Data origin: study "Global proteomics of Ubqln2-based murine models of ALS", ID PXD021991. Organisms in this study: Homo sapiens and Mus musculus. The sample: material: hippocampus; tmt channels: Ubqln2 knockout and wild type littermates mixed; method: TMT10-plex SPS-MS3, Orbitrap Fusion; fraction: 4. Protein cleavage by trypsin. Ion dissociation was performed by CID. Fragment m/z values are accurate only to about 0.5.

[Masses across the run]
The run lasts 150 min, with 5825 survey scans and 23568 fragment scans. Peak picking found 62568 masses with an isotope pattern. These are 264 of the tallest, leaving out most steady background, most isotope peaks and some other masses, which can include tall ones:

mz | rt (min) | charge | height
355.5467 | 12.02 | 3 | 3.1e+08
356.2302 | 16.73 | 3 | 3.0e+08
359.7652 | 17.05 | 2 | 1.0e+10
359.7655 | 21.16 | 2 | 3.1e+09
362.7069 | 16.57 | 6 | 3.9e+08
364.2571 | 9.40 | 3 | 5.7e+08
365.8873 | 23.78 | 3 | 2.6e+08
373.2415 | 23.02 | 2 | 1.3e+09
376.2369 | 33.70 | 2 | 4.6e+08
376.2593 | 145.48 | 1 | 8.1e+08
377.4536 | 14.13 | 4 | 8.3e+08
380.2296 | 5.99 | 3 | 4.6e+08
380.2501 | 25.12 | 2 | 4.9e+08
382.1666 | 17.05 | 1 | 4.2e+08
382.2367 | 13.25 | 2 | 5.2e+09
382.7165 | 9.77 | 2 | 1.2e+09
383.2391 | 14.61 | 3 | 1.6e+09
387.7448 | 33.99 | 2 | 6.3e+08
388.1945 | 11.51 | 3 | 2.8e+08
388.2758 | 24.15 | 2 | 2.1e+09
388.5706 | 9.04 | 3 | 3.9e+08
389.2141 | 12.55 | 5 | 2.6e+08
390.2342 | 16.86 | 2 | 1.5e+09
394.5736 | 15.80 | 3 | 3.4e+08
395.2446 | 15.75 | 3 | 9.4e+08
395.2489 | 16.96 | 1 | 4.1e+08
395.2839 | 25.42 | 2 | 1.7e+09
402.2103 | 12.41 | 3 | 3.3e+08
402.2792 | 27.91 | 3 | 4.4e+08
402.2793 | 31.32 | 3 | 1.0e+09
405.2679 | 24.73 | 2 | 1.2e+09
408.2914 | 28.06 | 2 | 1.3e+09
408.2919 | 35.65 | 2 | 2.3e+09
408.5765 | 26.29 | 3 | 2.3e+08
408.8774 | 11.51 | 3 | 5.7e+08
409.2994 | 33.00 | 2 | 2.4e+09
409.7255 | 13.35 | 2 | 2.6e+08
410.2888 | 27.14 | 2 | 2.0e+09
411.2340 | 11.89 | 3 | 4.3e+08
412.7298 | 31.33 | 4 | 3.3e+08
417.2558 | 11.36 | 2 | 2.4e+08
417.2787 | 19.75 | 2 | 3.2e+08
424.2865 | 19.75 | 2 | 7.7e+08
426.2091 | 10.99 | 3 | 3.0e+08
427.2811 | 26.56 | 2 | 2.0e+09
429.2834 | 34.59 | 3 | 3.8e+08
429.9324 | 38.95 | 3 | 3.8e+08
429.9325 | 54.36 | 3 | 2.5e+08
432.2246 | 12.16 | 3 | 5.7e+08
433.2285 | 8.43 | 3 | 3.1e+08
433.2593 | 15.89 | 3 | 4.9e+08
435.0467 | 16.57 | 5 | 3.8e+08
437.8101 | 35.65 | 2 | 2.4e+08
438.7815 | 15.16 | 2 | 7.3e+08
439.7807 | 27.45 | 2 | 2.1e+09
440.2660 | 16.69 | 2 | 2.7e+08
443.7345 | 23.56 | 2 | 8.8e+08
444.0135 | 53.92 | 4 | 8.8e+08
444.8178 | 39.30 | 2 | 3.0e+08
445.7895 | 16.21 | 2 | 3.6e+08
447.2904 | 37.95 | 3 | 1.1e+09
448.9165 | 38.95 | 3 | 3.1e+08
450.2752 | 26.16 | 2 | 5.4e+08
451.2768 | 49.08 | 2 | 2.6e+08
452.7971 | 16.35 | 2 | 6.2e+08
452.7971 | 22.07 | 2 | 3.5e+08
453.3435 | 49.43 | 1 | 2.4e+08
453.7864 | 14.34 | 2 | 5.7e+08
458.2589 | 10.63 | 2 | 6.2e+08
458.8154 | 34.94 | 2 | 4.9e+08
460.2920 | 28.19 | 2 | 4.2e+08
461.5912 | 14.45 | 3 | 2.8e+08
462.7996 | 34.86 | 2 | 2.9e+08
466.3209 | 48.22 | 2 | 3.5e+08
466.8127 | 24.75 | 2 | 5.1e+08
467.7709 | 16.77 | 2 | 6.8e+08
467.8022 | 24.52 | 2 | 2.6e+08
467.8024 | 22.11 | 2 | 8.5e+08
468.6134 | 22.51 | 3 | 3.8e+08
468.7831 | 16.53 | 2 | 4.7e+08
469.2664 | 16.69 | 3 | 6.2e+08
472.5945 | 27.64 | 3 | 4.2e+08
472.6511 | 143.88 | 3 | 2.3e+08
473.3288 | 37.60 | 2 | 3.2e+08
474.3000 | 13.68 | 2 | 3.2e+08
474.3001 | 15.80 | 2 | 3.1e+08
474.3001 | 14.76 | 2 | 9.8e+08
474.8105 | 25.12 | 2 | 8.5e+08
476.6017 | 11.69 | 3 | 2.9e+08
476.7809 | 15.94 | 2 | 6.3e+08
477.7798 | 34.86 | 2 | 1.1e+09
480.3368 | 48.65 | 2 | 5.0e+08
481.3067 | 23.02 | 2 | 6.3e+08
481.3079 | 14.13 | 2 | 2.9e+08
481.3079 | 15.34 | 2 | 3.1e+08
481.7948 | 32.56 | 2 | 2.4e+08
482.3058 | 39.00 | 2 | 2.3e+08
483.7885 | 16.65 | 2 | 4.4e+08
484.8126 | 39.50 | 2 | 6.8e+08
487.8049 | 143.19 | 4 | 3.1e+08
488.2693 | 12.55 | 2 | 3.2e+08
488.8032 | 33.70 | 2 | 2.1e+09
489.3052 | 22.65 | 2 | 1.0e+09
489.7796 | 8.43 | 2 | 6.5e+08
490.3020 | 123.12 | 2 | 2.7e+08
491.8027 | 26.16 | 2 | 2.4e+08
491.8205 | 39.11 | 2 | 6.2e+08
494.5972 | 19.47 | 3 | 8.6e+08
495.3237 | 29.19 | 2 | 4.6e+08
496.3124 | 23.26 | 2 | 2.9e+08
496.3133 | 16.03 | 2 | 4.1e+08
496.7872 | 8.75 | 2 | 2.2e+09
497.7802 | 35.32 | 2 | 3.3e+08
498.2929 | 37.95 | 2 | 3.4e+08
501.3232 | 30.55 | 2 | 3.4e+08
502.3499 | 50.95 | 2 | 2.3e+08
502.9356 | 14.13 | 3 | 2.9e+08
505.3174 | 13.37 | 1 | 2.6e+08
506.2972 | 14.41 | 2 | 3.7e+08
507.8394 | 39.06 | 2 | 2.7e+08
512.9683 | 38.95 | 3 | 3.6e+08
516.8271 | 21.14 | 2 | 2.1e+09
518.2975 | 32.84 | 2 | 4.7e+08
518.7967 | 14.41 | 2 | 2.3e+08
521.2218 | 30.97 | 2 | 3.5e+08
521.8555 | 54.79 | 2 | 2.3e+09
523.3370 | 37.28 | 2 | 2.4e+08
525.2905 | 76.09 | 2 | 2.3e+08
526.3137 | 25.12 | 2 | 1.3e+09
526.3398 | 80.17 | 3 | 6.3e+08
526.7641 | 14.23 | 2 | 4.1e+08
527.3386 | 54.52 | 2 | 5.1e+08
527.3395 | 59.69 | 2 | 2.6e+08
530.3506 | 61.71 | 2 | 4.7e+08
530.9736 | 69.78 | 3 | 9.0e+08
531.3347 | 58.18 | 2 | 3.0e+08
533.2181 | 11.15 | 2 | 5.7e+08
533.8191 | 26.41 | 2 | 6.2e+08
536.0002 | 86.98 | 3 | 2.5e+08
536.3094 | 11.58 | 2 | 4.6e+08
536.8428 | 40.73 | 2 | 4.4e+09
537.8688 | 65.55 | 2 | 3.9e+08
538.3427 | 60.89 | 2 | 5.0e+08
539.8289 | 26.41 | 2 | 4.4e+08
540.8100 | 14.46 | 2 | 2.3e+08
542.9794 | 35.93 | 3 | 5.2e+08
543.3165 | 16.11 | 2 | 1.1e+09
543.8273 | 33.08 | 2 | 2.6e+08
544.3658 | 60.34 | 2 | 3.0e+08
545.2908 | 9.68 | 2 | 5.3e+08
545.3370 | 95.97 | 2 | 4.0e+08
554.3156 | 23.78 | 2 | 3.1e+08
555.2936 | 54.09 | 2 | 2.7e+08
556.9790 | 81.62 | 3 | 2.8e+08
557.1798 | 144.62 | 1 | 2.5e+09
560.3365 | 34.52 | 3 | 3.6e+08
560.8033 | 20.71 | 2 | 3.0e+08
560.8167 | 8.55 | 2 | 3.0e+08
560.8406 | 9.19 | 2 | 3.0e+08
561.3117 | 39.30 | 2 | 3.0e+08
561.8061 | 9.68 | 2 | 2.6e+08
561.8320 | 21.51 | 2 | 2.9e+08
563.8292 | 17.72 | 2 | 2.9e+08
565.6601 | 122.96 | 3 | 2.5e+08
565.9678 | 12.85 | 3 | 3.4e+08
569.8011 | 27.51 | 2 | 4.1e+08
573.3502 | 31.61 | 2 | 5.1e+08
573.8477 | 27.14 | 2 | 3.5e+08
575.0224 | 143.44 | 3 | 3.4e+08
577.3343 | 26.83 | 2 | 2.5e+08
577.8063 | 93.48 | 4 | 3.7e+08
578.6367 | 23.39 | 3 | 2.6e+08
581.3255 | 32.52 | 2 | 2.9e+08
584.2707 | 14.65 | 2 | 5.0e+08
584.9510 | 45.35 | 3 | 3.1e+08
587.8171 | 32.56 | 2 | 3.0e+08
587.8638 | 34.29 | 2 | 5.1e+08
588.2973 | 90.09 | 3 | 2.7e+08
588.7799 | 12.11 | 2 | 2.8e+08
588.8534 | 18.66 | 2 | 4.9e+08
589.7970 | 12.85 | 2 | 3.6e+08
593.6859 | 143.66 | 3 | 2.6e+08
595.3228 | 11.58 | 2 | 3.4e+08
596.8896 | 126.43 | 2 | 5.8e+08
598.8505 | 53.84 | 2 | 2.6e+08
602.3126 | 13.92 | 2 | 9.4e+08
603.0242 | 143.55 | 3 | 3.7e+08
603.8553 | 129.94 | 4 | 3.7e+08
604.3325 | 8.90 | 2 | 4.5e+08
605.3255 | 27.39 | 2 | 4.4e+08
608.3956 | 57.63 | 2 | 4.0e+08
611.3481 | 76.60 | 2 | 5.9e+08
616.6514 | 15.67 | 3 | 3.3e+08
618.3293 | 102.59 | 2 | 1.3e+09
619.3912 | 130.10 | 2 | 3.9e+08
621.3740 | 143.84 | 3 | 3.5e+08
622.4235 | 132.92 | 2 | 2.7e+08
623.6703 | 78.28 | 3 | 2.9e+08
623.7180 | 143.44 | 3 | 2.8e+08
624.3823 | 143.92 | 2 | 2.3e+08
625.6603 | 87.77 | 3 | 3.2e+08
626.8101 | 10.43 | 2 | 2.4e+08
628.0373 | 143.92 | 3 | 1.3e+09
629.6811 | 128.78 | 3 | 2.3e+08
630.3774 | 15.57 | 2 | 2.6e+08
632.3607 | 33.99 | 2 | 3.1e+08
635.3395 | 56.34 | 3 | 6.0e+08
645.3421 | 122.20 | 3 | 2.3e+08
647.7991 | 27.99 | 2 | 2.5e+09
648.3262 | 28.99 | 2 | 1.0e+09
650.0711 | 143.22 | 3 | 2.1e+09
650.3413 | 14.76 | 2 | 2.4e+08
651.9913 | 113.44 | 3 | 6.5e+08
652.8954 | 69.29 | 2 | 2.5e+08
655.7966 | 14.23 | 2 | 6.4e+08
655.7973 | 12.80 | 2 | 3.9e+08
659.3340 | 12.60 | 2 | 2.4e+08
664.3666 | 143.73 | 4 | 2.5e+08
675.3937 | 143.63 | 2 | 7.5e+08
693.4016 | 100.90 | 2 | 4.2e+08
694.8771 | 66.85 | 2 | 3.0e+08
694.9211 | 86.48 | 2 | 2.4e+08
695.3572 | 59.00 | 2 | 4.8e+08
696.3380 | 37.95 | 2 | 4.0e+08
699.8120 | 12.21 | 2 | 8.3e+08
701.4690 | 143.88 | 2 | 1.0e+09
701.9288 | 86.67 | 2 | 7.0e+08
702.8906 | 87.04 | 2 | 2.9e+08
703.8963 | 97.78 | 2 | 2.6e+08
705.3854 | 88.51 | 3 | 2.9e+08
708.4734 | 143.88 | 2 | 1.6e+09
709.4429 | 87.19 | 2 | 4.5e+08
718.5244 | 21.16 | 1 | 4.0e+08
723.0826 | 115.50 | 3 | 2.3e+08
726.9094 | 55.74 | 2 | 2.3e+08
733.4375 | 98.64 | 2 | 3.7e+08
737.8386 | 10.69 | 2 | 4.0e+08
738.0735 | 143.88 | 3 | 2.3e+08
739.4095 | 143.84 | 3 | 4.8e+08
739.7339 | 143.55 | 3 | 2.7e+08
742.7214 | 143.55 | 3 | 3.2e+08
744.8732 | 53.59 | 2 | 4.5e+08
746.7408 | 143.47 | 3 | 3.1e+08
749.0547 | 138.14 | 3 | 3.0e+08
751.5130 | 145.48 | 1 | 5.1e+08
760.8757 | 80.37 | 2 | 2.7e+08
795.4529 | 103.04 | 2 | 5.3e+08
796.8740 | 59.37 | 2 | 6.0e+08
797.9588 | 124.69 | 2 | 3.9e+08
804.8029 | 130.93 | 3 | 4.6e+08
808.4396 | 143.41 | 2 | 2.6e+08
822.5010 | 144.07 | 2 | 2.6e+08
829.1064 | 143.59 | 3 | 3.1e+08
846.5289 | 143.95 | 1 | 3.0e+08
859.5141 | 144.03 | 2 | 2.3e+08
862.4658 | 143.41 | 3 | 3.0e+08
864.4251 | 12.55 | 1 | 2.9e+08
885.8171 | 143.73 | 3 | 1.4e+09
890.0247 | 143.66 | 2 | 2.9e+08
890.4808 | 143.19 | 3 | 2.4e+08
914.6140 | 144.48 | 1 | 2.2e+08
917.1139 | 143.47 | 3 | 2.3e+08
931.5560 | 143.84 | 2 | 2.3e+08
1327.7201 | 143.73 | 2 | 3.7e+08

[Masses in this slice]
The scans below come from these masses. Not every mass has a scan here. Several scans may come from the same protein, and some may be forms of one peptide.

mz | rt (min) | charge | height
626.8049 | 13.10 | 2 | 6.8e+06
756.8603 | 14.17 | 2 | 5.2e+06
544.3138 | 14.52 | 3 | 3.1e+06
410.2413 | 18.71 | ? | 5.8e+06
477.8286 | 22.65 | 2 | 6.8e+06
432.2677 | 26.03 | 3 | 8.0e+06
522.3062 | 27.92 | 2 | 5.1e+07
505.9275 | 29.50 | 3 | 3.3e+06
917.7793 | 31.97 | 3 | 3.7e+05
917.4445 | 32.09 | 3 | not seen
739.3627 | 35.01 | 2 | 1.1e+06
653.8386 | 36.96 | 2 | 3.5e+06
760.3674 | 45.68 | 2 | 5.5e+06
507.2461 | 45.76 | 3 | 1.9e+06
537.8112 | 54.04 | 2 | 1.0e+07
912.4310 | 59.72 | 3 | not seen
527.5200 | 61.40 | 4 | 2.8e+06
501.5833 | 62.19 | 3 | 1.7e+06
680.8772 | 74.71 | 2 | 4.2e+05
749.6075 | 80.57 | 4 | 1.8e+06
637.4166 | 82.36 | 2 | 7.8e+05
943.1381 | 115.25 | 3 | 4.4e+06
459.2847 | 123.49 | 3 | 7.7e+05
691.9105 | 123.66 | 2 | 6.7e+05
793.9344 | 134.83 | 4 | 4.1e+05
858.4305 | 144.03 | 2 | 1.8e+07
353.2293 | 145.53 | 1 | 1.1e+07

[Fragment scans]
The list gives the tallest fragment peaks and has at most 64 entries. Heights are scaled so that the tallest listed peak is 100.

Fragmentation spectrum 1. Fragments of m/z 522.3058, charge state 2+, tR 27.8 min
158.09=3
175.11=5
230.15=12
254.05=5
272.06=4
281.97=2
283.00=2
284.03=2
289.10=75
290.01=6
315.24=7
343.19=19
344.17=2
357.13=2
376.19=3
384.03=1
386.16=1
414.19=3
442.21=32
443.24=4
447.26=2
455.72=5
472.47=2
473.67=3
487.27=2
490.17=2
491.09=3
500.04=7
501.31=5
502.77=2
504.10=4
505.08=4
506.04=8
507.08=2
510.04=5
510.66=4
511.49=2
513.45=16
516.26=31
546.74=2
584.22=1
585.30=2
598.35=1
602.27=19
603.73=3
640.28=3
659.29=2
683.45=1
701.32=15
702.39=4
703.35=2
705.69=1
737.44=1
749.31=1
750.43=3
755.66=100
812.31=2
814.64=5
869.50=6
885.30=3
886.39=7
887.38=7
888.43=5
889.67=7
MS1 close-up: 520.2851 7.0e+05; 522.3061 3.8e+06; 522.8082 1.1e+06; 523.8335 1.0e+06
Ions assigned: 175.11 y1, 289.10 y3, 602.27 y6, 701.32 y7, 343.19 b1, 442.21 b2, 869.50 b7, 158.09 y1-NH3, 272.06 y3-NH3, 315.24 a1, 513.45 parent-H2O++, 443.24 b2 isotope, 702.39 y7 isotope
Hits: {"[TMT6plex]-IVPTDGGR": "very strong"}

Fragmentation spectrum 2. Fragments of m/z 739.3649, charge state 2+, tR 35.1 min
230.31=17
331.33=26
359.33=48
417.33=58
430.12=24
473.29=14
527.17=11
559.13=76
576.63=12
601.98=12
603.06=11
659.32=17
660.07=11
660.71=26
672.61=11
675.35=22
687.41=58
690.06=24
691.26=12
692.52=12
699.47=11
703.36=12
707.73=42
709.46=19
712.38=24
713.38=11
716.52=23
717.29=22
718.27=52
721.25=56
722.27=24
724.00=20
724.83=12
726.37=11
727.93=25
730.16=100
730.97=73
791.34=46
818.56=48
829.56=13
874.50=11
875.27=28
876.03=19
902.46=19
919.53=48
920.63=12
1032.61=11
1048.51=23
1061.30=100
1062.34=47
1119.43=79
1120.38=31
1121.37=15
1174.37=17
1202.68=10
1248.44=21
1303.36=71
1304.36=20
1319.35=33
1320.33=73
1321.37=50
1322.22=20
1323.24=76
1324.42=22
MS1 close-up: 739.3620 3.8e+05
Ions assigned: 417.33 y3, 791.34 y7, 919.53 y8, 1048.51 y9, 1119.43 y10, 359.33 b1, 430.12 b2, 559.13 b3, 687.41 b4, 818.56 b5, 875.27 b6, 1061.30 b8, 902.46 y8-NH3, 331.33 a1, 659.32 a4, 730.16 parent-H2O++, 920.63 y8 isotope, 1062.34 b8 isotope, 1120.38 y10 isotope
Hits: {"[TMT6plex]-EAEQMGGELER": "very strong"}

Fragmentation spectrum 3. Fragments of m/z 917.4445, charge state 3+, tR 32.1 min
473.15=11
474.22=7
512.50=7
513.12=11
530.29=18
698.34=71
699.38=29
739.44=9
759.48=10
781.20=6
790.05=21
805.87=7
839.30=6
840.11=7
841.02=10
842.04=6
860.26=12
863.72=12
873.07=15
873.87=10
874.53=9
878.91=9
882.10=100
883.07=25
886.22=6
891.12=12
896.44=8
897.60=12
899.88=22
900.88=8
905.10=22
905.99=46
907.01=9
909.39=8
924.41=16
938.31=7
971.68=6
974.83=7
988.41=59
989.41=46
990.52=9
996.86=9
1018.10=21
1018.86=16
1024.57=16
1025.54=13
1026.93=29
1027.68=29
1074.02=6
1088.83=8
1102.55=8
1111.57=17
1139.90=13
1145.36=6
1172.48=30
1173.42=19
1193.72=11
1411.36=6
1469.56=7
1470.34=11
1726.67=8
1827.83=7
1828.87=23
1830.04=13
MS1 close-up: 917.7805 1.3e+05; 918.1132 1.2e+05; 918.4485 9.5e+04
Ions assigned: 473.15 y4, 530.29 y5, 698.34 y7, 1024.57 y10, 790.05 y15++, 882.10 y17++, 996.86 y19++, 759.48 b5, 860.26 b6, 988.41 b7, 1172.48 b9, 1469.56 b12, 1726.67 b14, 863.72 b14++, 1827.83 b15, 1026.93 b17++, 1139.90 b20++, 873.07 y17-H2O++, 1018.10 b17-H2O++, 513.12 y10++ or y5-NH3, 699.38 y7 isotope, 989.41 b7 isotope, 1025.54 y10 isotope, 1173.42 b9 isotope
Hits: {"[TMT6plex]-QADSQTQPSPAEQETPQPAGPSNR": "strong"}

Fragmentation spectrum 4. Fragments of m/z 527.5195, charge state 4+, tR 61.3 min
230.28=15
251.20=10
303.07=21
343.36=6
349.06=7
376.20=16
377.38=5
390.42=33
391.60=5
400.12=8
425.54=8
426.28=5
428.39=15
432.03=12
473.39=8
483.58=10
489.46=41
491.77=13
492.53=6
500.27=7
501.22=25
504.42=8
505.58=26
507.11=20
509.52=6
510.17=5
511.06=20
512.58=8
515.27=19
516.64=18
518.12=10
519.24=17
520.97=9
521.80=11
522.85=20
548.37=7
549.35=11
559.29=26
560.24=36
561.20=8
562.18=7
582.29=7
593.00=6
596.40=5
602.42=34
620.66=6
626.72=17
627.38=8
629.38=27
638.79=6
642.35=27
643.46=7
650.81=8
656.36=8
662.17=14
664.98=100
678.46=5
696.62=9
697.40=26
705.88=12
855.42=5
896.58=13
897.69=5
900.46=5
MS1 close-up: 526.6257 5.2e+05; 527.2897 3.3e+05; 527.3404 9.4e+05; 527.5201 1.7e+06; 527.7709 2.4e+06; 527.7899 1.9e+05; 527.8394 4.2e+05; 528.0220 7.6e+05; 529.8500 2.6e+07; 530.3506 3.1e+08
Ions assigned: 303.07 y2, 432.03 y3, 560.24 y4, 697.40 y5, 855.42 y7, 428.39 y7++, 549.35 y9++, 629.38 y10++, 664.98 y11++, 489.46 y12+++, 343.36 b1, 400.12 b2, 642.35 b4, 390.42 b5++, 626.72 b9++, 662.17 b10++, 705.88 b11++, 602.42 b14+++, 501.22 a3, 561.20 y4 isotope, 643.46 b4 isotope
Hits: {"[TMT6plex]-IGELHAC[Carbamidomethyl]IEASHQEQR": "very strong"}

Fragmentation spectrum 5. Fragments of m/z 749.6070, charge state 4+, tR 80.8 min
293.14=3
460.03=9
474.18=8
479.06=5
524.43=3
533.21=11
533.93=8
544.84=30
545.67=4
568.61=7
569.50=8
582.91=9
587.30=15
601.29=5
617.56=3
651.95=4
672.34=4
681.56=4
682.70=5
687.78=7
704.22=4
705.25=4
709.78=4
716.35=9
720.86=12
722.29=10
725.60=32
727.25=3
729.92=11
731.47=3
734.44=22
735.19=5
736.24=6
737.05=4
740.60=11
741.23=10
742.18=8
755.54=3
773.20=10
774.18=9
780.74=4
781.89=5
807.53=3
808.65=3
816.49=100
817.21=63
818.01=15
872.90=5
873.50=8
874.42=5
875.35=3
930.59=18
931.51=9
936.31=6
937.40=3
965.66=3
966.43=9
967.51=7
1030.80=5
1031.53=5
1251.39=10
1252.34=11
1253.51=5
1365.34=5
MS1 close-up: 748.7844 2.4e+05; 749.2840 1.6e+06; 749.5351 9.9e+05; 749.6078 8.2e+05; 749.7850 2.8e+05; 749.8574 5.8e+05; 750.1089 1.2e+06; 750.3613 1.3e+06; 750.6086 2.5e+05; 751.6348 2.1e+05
Ions assigned: 816.49 y14++, 544.84 y14+++, 872.90 y15++, 930.59 y16++, 966.43 y17++, 601.29 b3, 672.34 b4, 773.20 b5, 936.31 b6, 533.21 b7++, 1251.39 b9, 937.40 b6 isotope
Hits: {"[TMT6plex]-EIEATYEADIPEEGC[Carbamidomethyl]GHHPLQQSR": "strong"}

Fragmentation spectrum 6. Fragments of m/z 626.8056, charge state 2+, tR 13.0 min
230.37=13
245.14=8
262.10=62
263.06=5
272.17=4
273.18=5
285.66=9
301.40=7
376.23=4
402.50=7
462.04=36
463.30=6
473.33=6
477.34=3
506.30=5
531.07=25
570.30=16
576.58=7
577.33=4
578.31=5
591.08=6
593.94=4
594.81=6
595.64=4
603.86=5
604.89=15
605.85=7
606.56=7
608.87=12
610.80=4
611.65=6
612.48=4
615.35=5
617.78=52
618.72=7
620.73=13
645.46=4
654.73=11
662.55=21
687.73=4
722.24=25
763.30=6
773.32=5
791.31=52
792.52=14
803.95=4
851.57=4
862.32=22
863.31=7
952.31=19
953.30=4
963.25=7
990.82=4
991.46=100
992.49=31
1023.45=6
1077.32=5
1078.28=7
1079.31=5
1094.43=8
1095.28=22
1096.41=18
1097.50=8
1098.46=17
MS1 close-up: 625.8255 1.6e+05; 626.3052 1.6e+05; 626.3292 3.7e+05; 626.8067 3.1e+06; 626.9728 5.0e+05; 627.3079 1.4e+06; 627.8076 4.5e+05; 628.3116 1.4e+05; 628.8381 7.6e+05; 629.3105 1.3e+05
Ions assigned: 262.10 y2, 462.04 y4, 722.24 y6, 952.31 y8, 791.31 b5, 862.32 b6, 991.46 b7, 1078.28 b8, 245.14 y2-NH3, 773.32 b5-H2O, 273.18 a1, 763.30 a5, 617.78 parent-H2O++, 863.31 b6 isotope, 953.30 y8 isotope, 992.49 b7 isotope, 1079.31 b8 isotope
Hits: {"[TMT6plex]-ATEMEAESR": "very strong"}

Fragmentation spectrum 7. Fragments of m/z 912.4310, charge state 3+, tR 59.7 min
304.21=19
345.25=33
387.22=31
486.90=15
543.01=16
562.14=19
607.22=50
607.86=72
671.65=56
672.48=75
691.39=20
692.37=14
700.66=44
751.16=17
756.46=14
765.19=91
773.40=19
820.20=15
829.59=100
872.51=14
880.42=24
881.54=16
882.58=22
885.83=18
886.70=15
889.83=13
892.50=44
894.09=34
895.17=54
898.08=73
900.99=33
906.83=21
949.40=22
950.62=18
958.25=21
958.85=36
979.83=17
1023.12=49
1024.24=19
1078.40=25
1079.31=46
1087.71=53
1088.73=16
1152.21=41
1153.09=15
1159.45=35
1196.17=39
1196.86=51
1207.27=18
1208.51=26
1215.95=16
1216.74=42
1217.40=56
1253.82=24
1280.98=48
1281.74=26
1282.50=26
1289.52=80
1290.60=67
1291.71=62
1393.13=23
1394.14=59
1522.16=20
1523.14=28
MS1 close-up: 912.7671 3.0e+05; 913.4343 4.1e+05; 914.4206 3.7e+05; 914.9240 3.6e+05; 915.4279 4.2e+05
Ions assigned: 304.21 y2, 562.14 y4, 820.20 y6, 949.40 y7, 1078.40 y8, 1207.27 y9, 1196.17 y18++, 345.25 b1, 773.40 b3, 387.22 b3++, 543.01 b6++, 607.86 b7++, 700.66 b9++, 765.19 b10++, 829.59 b11++, 894.09 b12++, 958.85 b13++, 1023.12 b14++, 1087.71 b15++, 1152.21 b16++, 1216.74 b17++, 1280.98 b18++, 691.39 y5 or b9-H2O++, 906.83 parent-H2O+++
Hits: {"[TMT6plex]-DAK[TMT6plex]PTLEEGEEEEEEEEER": "very strong"}

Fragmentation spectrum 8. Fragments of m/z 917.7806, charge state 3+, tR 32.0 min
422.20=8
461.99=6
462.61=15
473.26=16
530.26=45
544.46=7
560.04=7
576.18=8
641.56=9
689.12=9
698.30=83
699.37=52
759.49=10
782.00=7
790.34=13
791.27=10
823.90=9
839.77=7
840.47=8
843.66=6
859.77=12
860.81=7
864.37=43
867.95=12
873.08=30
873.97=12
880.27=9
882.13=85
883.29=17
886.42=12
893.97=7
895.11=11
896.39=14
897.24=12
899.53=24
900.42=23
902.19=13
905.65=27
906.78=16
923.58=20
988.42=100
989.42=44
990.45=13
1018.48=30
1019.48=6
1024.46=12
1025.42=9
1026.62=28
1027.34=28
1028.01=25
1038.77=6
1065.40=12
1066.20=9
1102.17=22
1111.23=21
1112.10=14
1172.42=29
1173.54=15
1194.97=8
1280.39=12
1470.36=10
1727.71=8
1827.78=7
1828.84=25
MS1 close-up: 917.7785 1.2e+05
Ions assigned: 473.26 y4, 530.26 y5, 698.30 y7, 923.58 y9, 1024.46 y10, 641.56 y12++, 882.13 y17++, 544.46 b3, 759.49 b5, 988.42 b7, 1172.42 b9, 864.37 b14++, 1827.78 b15, 1027.34 b17++, 1111.23 b19++, 873.08 y17-H2O++, 905.65 b15-H2O++, 1018.48 b17-H2O++, 1102.17 b19-H2O++, 790.34 y15++ or b13-H2O++, 989.42 b7 isotope, 1025.42 y10 isotope, 1173.54 b9 isotope
Hits: {"[TMT6plex]-QADSQTQPSPAEQETPQPAGPSNR at M+1": "strong"}

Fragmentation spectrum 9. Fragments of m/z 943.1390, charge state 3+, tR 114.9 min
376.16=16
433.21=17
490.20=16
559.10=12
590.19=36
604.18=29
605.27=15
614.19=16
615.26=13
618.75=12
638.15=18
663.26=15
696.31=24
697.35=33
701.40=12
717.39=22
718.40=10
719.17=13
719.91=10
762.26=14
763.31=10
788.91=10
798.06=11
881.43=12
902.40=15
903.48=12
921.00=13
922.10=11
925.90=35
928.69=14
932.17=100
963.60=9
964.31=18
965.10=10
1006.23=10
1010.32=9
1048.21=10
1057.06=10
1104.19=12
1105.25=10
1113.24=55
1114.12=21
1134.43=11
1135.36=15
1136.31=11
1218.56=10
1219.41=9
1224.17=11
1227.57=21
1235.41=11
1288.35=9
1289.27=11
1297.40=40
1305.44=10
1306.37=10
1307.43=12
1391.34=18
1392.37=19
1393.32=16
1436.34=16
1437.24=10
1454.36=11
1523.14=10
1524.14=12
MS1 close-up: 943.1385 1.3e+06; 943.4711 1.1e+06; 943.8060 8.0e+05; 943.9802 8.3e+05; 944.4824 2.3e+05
Ions assigned: 376.16 y1, 490.20 y2, 604.18 y3, 717.39 y4, 902.40 y6, 1218.56 y9, 1305.44 y10, 719.17 y11++, 614.19 b4, 701.40 b5, 1134.43 b9, 1235.41 b10, 696.31 b12++, 762.26 b13++, 963.60 b17++, 605.27 y3 isotope, 718.40 y4 isotope, 1219.41 y9 isotope, 1306.37 y10 isotope
Hits: {"[TMT6plex]-N[Deamidated]GLVSSC[Carbamidomethyl]SVTGVMSDNSGQLNNK[TMT6plex]": "strong"}

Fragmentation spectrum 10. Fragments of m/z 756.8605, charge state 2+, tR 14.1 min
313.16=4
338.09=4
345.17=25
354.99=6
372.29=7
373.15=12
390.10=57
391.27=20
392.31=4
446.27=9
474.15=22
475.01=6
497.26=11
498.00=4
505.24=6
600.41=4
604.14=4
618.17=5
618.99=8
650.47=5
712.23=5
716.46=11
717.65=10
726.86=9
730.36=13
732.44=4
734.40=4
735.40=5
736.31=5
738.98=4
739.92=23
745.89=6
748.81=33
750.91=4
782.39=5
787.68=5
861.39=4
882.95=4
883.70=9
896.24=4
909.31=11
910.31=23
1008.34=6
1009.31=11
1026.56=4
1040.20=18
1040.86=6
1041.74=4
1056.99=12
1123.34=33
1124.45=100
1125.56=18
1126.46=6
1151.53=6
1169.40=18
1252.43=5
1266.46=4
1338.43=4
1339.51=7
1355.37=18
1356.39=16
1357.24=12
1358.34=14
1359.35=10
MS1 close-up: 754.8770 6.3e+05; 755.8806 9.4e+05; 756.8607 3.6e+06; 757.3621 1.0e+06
Ions assigned: 390.10 y3, 505.24 y4, 604.14 y5, 345.17 b1, 474.15 b2, 618.17 b4, 909.31 b6, 1008.34 b7, 1123.34 b8, 1338.43 b10, 373.15 y3-NH3, 446.27 a2, 748.81 parent-NH3++, 391.27 y3 isotope, 475.01 b2 isotope
Hits: {"[TMT6plex]-DEGSYQVDQSR": "very strong"}

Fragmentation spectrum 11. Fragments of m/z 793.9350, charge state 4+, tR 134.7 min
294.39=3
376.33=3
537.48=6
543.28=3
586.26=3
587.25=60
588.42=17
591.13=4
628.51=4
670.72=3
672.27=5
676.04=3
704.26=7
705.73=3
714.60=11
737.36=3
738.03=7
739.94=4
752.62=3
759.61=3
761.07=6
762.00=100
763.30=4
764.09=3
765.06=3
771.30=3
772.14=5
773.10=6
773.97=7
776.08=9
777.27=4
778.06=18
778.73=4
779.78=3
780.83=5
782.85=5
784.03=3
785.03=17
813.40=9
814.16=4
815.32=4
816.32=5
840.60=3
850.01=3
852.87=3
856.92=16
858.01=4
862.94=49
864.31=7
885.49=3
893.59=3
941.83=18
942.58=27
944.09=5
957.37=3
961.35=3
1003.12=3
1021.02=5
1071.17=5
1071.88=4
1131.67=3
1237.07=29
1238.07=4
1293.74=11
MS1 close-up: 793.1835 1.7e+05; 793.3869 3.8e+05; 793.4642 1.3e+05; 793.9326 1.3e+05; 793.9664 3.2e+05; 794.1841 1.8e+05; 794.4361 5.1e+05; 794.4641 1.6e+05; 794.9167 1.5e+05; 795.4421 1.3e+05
Ions assigned: 376.33 y1, 587.25 y3, 714.60 b12++, 813.40 b14++, 856.92 b15++, 941.83 b17++, 1021.02 b19++, 1237.07 b23++, 1293.74 b24++, 588.42 y3 isotope
Hits: {"[TMT6plex]-EVSSRPSTPGLSVVSGISATSEDIPNK[TMT6plex]": "very strong"}

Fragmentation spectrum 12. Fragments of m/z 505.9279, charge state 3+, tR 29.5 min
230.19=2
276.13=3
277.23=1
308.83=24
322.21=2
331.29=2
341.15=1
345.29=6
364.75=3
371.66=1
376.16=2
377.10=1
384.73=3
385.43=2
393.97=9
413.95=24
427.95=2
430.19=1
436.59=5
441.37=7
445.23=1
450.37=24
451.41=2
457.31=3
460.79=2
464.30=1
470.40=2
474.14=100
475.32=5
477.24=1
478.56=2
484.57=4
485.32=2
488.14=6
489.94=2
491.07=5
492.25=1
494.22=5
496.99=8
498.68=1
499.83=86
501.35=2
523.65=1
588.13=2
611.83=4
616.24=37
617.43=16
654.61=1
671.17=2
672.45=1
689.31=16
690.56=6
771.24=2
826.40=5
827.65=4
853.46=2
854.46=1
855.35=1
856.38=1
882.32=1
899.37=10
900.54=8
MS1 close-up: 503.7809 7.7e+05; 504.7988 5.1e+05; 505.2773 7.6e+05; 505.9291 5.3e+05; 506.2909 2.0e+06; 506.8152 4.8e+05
Ions assigned: 276.13 y2, 616.24 y5, 308.83 y5++, 826.40 y7, 413.95 y7++, 474.14 b2, 588.13 b3, 689.31 b4, 393.97 b5++, 899.37 b6, 450.37 b6++, 384.73 b5-H2O++, 441.37 b6-H2O++, 499.83 parent-H2O+++, 475.32 b2 isotope, 617.43 y5 isotope
Hits: {"[TMT6plex]-DENTPIPQDTR at M+1": "very strong"}

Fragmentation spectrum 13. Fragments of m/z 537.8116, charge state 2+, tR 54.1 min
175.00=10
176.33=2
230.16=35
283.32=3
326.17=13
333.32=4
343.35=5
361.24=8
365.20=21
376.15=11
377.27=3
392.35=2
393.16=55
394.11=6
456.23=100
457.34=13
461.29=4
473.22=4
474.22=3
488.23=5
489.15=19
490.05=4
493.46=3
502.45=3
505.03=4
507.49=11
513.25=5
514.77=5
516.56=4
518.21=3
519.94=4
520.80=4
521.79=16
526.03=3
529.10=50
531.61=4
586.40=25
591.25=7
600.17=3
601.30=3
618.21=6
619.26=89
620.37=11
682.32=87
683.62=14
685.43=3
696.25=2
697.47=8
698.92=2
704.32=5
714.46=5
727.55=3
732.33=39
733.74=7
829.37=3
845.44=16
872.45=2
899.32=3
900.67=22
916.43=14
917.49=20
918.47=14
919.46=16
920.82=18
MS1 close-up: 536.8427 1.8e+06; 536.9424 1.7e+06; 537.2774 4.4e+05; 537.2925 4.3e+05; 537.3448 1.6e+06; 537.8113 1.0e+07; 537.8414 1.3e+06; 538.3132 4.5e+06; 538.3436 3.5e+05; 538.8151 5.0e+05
Ions assigned: 175.00 y1, 456.23 y4, 682.32 y6, 393.16 b1, 619.26 b3, 732.33 b4, 829.37 b5, 326.17 y3-NH3, 365.20 a1, 591.25 a3, 704.32 a4, 872.45 a6, 529.10 parent-H2O++, 394.11 b1 isotope, 457.34 y4 isotope, 620.37 b3 isotope
Hits: {"[TMT6plex]-YPELPAR": "strong"}

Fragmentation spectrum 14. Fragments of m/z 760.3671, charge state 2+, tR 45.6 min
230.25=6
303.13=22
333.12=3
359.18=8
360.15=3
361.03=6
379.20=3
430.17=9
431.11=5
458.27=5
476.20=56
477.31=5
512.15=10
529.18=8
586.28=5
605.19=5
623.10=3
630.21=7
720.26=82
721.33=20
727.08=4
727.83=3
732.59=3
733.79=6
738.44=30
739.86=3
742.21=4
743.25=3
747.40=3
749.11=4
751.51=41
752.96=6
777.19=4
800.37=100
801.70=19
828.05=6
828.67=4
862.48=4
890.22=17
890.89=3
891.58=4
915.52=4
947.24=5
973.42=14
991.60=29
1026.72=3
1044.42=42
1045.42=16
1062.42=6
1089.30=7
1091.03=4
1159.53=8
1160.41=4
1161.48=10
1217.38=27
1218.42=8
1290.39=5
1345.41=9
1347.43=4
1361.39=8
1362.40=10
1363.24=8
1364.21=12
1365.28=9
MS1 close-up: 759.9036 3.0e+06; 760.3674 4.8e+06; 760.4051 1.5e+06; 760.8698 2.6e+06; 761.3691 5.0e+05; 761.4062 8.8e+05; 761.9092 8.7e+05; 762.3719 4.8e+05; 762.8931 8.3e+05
Ions assigned: 303.13 y2, 529.18 y4, 630.21 y5, 800.37 y7, 915.52 y8, 1044.42 y9, 1159.53 y10, 361.03 b1, 476.20 b2, 605.19 b3, 720.26 b4, 777.19 b5, 890.22 b6, 991.60 b7, 1217.38 b9, 512.15 y4-NH3, 973.42 b7-H2O, 333.12 a1, 751.51 parent-H2O++, 477.31 b2 isotope, 721.33 b4 isotope, 1045.42 y9 isotope, 1160.41 y10 isotope, 1218.42 b9 isotope
Hits: {"[TMT6plex]-MN[Deamidated]EDGLTPEQR": "very strong"}

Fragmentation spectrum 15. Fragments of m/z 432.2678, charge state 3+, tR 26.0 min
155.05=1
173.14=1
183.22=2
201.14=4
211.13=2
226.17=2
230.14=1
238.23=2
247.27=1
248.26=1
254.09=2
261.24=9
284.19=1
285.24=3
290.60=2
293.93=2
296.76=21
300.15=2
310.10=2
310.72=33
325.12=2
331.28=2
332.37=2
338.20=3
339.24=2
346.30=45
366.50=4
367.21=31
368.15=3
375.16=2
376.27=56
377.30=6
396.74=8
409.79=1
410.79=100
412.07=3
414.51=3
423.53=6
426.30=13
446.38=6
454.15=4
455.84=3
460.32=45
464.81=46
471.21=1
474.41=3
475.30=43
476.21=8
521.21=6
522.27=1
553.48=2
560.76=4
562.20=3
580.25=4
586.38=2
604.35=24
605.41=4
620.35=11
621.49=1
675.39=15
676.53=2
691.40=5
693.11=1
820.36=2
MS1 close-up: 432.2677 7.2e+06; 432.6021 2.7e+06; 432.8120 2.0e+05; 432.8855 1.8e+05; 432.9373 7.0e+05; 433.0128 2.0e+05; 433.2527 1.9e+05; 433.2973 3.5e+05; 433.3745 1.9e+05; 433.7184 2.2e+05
Ions assigned: 376.27 y1, 475.30 y2, 604.35 y3, 675.39 y4, 338.20 y4++, 464.81 y7++, 367.21 b1, 521.21 b3, 261.24 b3++, 620.35 b4, 310.72 b4++, 691.40 b5, 346.30 b5++, 820.36 b6, 410.79 b6++, 460.32 b7++, 426.30 parent-H2O+++, 368.15 b1 isotope, 377.30 y1 isotope, 476.21 y2 isotope, 522.27 b3 isotope, 605.41 y3 isotope, 621.49 b4 isotope, 676.53 y4 isotope
Hits: {"[TMT6plex]-HPGVAEVK[TMT6plex]": "very strong"}

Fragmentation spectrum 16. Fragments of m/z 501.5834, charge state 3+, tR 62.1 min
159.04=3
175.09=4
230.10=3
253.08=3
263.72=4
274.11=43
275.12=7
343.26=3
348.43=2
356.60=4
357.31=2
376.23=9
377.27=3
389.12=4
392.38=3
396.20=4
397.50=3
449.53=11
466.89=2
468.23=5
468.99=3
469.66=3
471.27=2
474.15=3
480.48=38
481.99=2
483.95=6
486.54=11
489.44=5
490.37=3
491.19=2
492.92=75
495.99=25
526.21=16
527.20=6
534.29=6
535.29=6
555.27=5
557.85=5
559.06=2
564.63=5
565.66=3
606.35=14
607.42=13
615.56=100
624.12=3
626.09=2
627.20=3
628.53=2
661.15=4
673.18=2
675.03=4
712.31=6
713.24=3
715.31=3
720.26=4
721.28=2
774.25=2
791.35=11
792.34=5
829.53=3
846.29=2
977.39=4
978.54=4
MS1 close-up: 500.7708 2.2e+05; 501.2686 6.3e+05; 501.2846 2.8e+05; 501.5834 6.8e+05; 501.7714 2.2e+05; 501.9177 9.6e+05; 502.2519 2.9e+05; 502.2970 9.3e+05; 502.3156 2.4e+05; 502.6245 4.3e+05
Ions assigned: 175.09 y1, 274.11 y2, 389.12 y3, 526.21 y4, 712.31 y5, 356.60 y5++, 449.53 y7++, 376.23 y9+++, 720.26 b4, 791.35 b5, 396.20 b5++, 977.39 b6, 557.85 b7++, 615.56 b8++, 480.48 b6-H2O++, 606.35 b3 or b8-H2O++, 159.04 imm(W), 527.20 y4 isotope, 713.24 y5 isotope, 721.28 b4 isotope, 792.34 b5 isotope
Hits: {"[TMT6plex]-FNDNAWHDVR": "very strong"}

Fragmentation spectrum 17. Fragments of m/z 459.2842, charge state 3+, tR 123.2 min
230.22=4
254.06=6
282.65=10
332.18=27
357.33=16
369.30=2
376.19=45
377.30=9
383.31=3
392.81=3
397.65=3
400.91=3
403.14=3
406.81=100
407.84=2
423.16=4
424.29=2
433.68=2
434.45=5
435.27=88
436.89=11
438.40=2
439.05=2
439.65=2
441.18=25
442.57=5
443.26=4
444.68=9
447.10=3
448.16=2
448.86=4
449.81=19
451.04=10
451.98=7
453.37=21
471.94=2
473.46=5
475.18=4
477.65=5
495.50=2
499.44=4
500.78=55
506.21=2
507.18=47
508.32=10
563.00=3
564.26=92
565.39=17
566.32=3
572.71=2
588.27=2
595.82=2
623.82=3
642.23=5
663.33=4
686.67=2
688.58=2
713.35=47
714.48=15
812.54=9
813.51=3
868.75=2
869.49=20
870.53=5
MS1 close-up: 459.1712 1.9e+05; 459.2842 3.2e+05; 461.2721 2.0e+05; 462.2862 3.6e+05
Ions assigned: 376.19 y1, 507.18 y2, 564.26 y3, 282.65 y3++, 663.33 y4, 332.18 y4++, 642.23 b4, 713.35 b5, 357.33 b5++, 812.54 b6, 406.81 b6++, 869.49 b7, 435.27 b7++, 500.78 b8++, 453.37 parent-H2O+++, 377.30 y1 isotope, 508.32 y2 isotope, 565.39 y3 isotope, 714.48 b5 isotope, 813.51 b6 isotope, 870.53 b7 isotope
Hits: {"[TMT6plex]-LGELAVGMK[TMT6plex]": "very strong"}

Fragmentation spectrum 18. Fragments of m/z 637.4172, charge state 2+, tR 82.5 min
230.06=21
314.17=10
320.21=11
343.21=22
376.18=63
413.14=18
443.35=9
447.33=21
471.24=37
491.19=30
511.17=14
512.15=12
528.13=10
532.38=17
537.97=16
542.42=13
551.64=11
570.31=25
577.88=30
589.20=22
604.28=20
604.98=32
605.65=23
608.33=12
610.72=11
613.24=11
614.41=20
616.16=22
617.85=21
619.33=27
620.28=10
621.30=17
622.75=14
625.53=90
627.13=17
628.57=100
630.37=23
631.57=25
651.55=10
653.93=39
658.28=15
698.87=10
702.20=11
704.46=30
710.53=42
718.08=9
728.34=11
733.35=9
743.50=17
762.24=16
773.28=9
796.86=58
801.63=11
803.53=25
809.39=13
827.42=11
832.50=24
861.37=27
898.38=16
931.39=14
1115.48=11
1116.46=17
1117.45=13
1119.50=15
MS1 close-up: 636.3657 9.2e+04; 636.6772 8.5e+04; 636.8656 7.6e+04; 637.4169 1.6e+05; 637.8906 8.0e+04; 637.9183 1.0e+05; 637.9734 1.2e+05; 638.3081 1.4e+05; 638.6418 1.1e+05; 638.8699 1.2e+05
Ions assigned: 376.18 y1, 447.33 y2, 704.46 y5, 803.53 y6, 931.39 y7, 343.21 b1, 471.24 b2, 570.31 b3, 728.34 b5, 827.42 b6, 898.38 b7, 710.53 b5-H2O, 809.39 b6-H2O, 443.35 a2, 542.42 a3, 628.57 parent-H2O++
Hits: {"[TMT6plex]-LQVASVAK[TMT6plex]": "moderate"}

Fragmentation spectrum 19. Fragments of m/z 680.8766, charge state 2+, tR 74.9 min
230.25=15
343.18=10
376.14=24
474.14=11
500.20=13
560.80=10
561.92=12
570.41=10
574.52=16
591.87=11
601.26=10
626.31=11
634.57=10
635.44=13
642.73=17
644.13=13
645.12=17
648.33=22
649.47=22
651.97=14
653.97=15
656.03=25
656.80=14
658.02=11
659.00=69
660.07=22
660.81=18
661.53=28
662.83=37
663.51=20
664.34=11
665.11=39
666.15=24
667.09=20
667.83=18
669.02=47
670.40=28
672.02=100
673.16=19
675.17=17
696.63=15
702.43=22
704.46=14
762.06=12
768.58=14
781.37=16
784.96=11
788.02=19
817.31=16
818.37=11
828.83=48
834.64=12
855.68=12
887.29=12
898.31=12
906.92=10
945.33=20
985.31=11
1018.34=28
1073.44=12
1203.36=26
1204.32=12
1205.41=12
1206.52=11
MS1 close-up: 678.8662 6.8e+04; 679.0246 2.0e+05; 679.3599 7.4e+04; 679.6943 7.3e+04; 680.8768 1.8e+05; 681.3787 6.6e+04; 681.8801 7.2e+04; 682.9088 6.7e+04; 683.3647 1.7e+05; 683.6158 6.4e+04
Ions assigned: 659.00 y5, 887.29 y7, 1018.34 y8, 343.18 b1, 474.14 b2, 702.43 b4, 945.33 b6, 1073.44 b7, 672.02 parent-H2O++, 660.07 y5 isotope
Hits: {"[TMT6plex]-LMVENEQLR": "very strong"}

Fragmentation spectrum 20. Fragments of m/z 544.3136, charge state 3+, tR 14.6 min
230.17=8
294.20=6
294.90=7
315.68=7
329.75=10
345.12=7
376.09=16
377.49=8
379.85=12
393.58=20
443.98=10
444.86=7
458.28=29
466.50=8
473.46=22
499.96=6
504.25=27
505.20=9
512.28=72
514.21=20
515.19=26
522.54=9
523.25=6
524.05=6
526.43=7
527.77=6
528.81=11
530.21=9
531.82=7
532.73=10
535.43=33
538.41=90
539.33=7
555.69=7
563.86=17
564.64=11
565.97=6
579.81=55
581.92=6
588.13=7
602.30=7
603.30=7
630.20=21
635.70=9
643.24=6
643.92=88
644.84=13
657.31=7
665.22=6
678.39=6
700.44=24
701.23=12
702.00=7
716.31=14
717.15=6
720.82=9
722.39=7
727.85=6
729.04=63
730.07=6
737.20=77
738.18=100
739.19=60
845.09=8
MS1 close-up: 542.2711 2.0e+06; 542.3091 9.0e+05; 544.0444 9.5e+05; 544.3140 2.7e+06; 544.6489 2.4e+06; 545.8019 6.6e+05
Ions assigned: 345.12 y3, 473.46 y4, 602.30 y5, 716.31 y6, 329.75 b2++, 458.28 b4++, 515.19 b5++, 579.81 b6++, 643.92 b7++, 700.44 b8++, 729.04 b9++, 538.41 parent-H2O+++, 717.15 y6 isotope
Hits: {"[TMT6plex]-K[TMT6plex]AQENEQIGR": "very strong"}

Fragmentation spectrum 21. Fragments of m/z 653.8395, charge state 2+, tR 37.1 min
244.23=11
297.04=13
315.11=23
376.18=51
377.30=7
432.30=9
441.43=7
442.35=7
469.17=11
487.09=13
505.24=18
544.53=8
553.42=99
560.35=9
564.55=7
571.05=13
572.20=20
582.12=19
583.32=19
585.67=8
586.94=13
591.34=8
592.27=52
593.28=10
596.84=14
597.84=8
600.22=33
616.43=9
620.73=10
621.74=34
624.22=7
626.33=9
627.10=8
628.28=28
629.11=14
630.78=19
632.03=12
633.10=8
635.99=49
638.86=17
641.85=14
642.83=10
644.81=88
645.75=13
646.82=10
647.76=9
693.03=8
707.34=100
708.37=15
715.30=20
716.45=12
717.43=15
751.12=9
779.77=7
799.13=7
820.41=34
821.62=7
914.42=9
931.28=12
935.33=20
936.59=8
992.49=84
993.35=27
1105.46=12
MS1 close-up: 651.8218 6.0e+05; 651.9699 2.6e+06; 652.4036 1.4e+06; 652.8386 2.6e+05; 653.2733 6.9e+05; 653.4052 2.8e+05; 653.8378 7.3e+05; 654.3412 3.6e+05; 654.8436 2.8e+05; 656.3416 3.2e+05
Ions assigned: 376.18 y1, 505.24 y2, 592.27 y3, 707.34 y4, 820.41 y5, 935.33 y6, 992.49 y7, 1105.46 y8, 553.42 y8++, 596.84 y9++, 315.11 b3, 487.09 b5, 600.22 b6, 715.30 b7, 931.28 b9, 297.04 b3-H2O, 469.17 b5-H2O, 572.20 a6, 644.81 parent-H2O++, 377.30 y1 isotope, 593.28 y3 isotope, 708.37 y4 isotope, 716.45 b7 isotope, 993.35 y7 isotope
Hits: {"NSIGDIDSEK[TMT6plex]": "very strong"}

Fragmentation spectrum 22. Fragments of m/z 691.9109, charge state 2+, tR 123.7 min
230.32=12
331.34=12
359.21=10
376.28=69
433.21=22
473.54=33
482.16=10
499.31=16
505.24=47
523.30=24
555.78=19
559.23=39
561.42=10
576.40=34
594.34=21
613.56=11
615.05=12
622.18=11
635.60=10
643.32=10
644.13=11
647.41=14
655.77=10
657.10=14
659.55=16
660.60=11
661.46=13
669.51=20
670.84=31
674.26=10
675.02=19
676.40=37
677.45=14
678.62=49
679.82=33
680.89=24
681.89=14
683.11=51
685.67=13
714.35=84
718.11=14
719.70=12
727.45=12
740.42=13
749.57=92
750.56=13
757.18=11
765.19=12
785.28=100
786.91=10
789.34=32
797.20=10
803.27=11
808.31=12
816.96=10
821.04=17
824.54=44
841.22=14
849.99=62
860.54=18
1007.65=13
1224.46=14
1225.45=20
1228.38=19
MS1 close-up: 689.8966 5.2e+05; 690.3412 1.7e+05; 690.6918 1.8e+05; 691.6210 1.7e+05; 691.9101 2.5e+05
Ions assigned: 376.28 y1, 523.30 y2, 594.34 y3, 824.54 y5, 359.21 b1, 559.23 b3, 789.34 b5, 860.54 b6, 1007.65 b7, 505.24 y2-H2O, 576.40 y3-H2O, 331.34 a1, 683.11 parent-H2O++
Hits: {"[TMT6plex]-ESIMVAFK[TMT6plex]": "very strong"}

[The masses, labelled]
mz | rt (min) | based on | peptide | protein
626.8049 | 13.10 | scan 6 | [TMT6plex]-ATEMEAESR | Numa1
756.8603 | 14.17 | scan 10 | [TMT6plex]-DEGSYQVDQSR | Nrxn2
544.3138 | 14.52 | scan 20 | [TMT6plex]-K[TMT6plex]AQENEQIGR | Ddhd2
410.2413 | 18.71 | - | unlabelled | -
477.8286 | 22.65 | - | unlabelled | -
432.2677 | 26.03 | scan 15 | [TMT6plex]-HPGVAEVK[TMT6plex] | ZBTB16
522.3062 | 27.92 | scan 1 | [TMT6plex]-IVPTDGGR | Ddhd2
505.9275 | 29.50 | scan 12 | [TMT6plex]-DENTPIPQDTR at M+1 | Dis3l2
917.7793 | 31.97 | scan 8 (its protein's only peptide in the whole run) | [TMT6plex]-QADSQTQPSPAEQETPQPAGPSNR at M+1 | Dcaf12l1 (rests on one peptide)
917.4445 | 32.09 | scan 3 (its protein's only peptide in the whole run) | [TMT6plex]-QADSQTQPSPAEQETPQPAGPSNR | Dcaf12l1 (rests on one peptide)
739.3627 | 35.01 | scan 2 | [TMT6plex]-EAEQMGGELER | Numa1
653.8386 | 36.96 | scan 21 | NSIGDIDSEK[TMT6plex] | Ddhd2
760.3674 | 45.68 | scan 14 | [TMT6plex]-MN[Deamidated]EDGLTPEQR | Vsnl1
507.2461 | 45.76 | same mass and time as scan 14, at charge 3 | [TMT6plex]-MN[Deamidated]EDGLTPEQR | Vsnl1
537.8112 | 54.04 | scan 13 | [TMT6plex]-YPELPAR | Map4 (or a close relative)
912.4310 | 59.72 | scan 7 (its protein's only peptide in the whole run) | [TMT6plex]-DAK[TMT6plex]PTLEEGEEEEEEEEER | Sowahc (rests on one peptide)
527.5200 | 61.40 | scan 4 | [TMT6plex]-IGELHAC[Carbamidomethyl]IEASHQEQR | Numa1
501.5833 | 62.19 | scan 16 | [TMT6plex]-FNDNAWHDVR | Nrxn2
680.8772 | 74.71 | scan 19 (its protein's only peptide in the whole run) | [TMT6plex]-LMVENEQLR | Kifc3 (rests on one peptide)
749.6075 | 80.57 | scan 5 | [TMT6plex]-EIEATYEADIPEEGC[Carbamidomethyl]GHHPLQQSR | Dis3l2
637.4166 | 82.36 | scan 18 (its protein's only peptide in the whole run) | [TMT6plex]-LQVASVAK[TMT6plex] (uncertain) | Castor2, if the peptide is right (rests on one peptide)
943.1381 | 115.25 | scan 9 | [TMT6plex]-N[Deamidated]GLVSSC[Carbamidomethyl]SVTGVMSDNSGQLNNK[TMT6plex] | Map4 (or a close relative)
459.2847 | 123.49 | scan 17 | [TMT6plex]-LGELAVGMK[TMT6plex] | ZBTB16
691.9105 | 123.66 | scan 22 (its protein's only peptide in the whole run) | [TMT6plex]-ESIMVAFK[TMT6plex] | Aqp4 (rests on one peptide)
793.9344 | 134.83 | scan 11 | [TMT6plex]-EVSSRPSTPGLSVVSGISATSEDIPNK[TMT6plex] | Gapvd1
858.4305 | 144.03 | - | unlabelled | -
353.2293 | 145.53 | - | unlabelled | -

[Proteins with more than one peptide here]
- Scans 1, 20 and 21: 3 peptides of Triacylglycerol hydrolase DDHD2 (Ddhd2, Q80Y98). These scans cover residues 81-88, 255-264 and 366-375 of its 699 residues.
- Scans 2, 4 and 6: 3 peptides of Nuclear mitotic apparatus protein 1 (Numa1, E9Q7G0). These scans cover residues 646-661, 730-738 and 960-970 of its 2094 residues.
- Scans 5 and 12: 2 peptides of DIS3-like exonuclease 2 (Dis3l2, Q8CI75). These scans cover residues 132-155 and 210-220 of its 870 residues.
- Scans 9 and 13: 2 peptides of Isoform 4 of Microtubule-associated protein 4 (Map4, P27546-4). These scans cover residues 207-229 and 315-321 of its 902 residues. Each could also come from a close relative.
- Scans 10 and 16: 2 peptides of Neurexin-2 (Nrxn2, E9Q7X7). These scans cover residues 368-377 and 1662-1672 of its 1710 residues.
- Scans 15 and 17: 2 peptides of Zinc finger and BTB domain-containing protein 16 (ZBTB16, Q05516, Homo sapiens). These scans cover residues 235-242 and 388-396 of its 673 residues.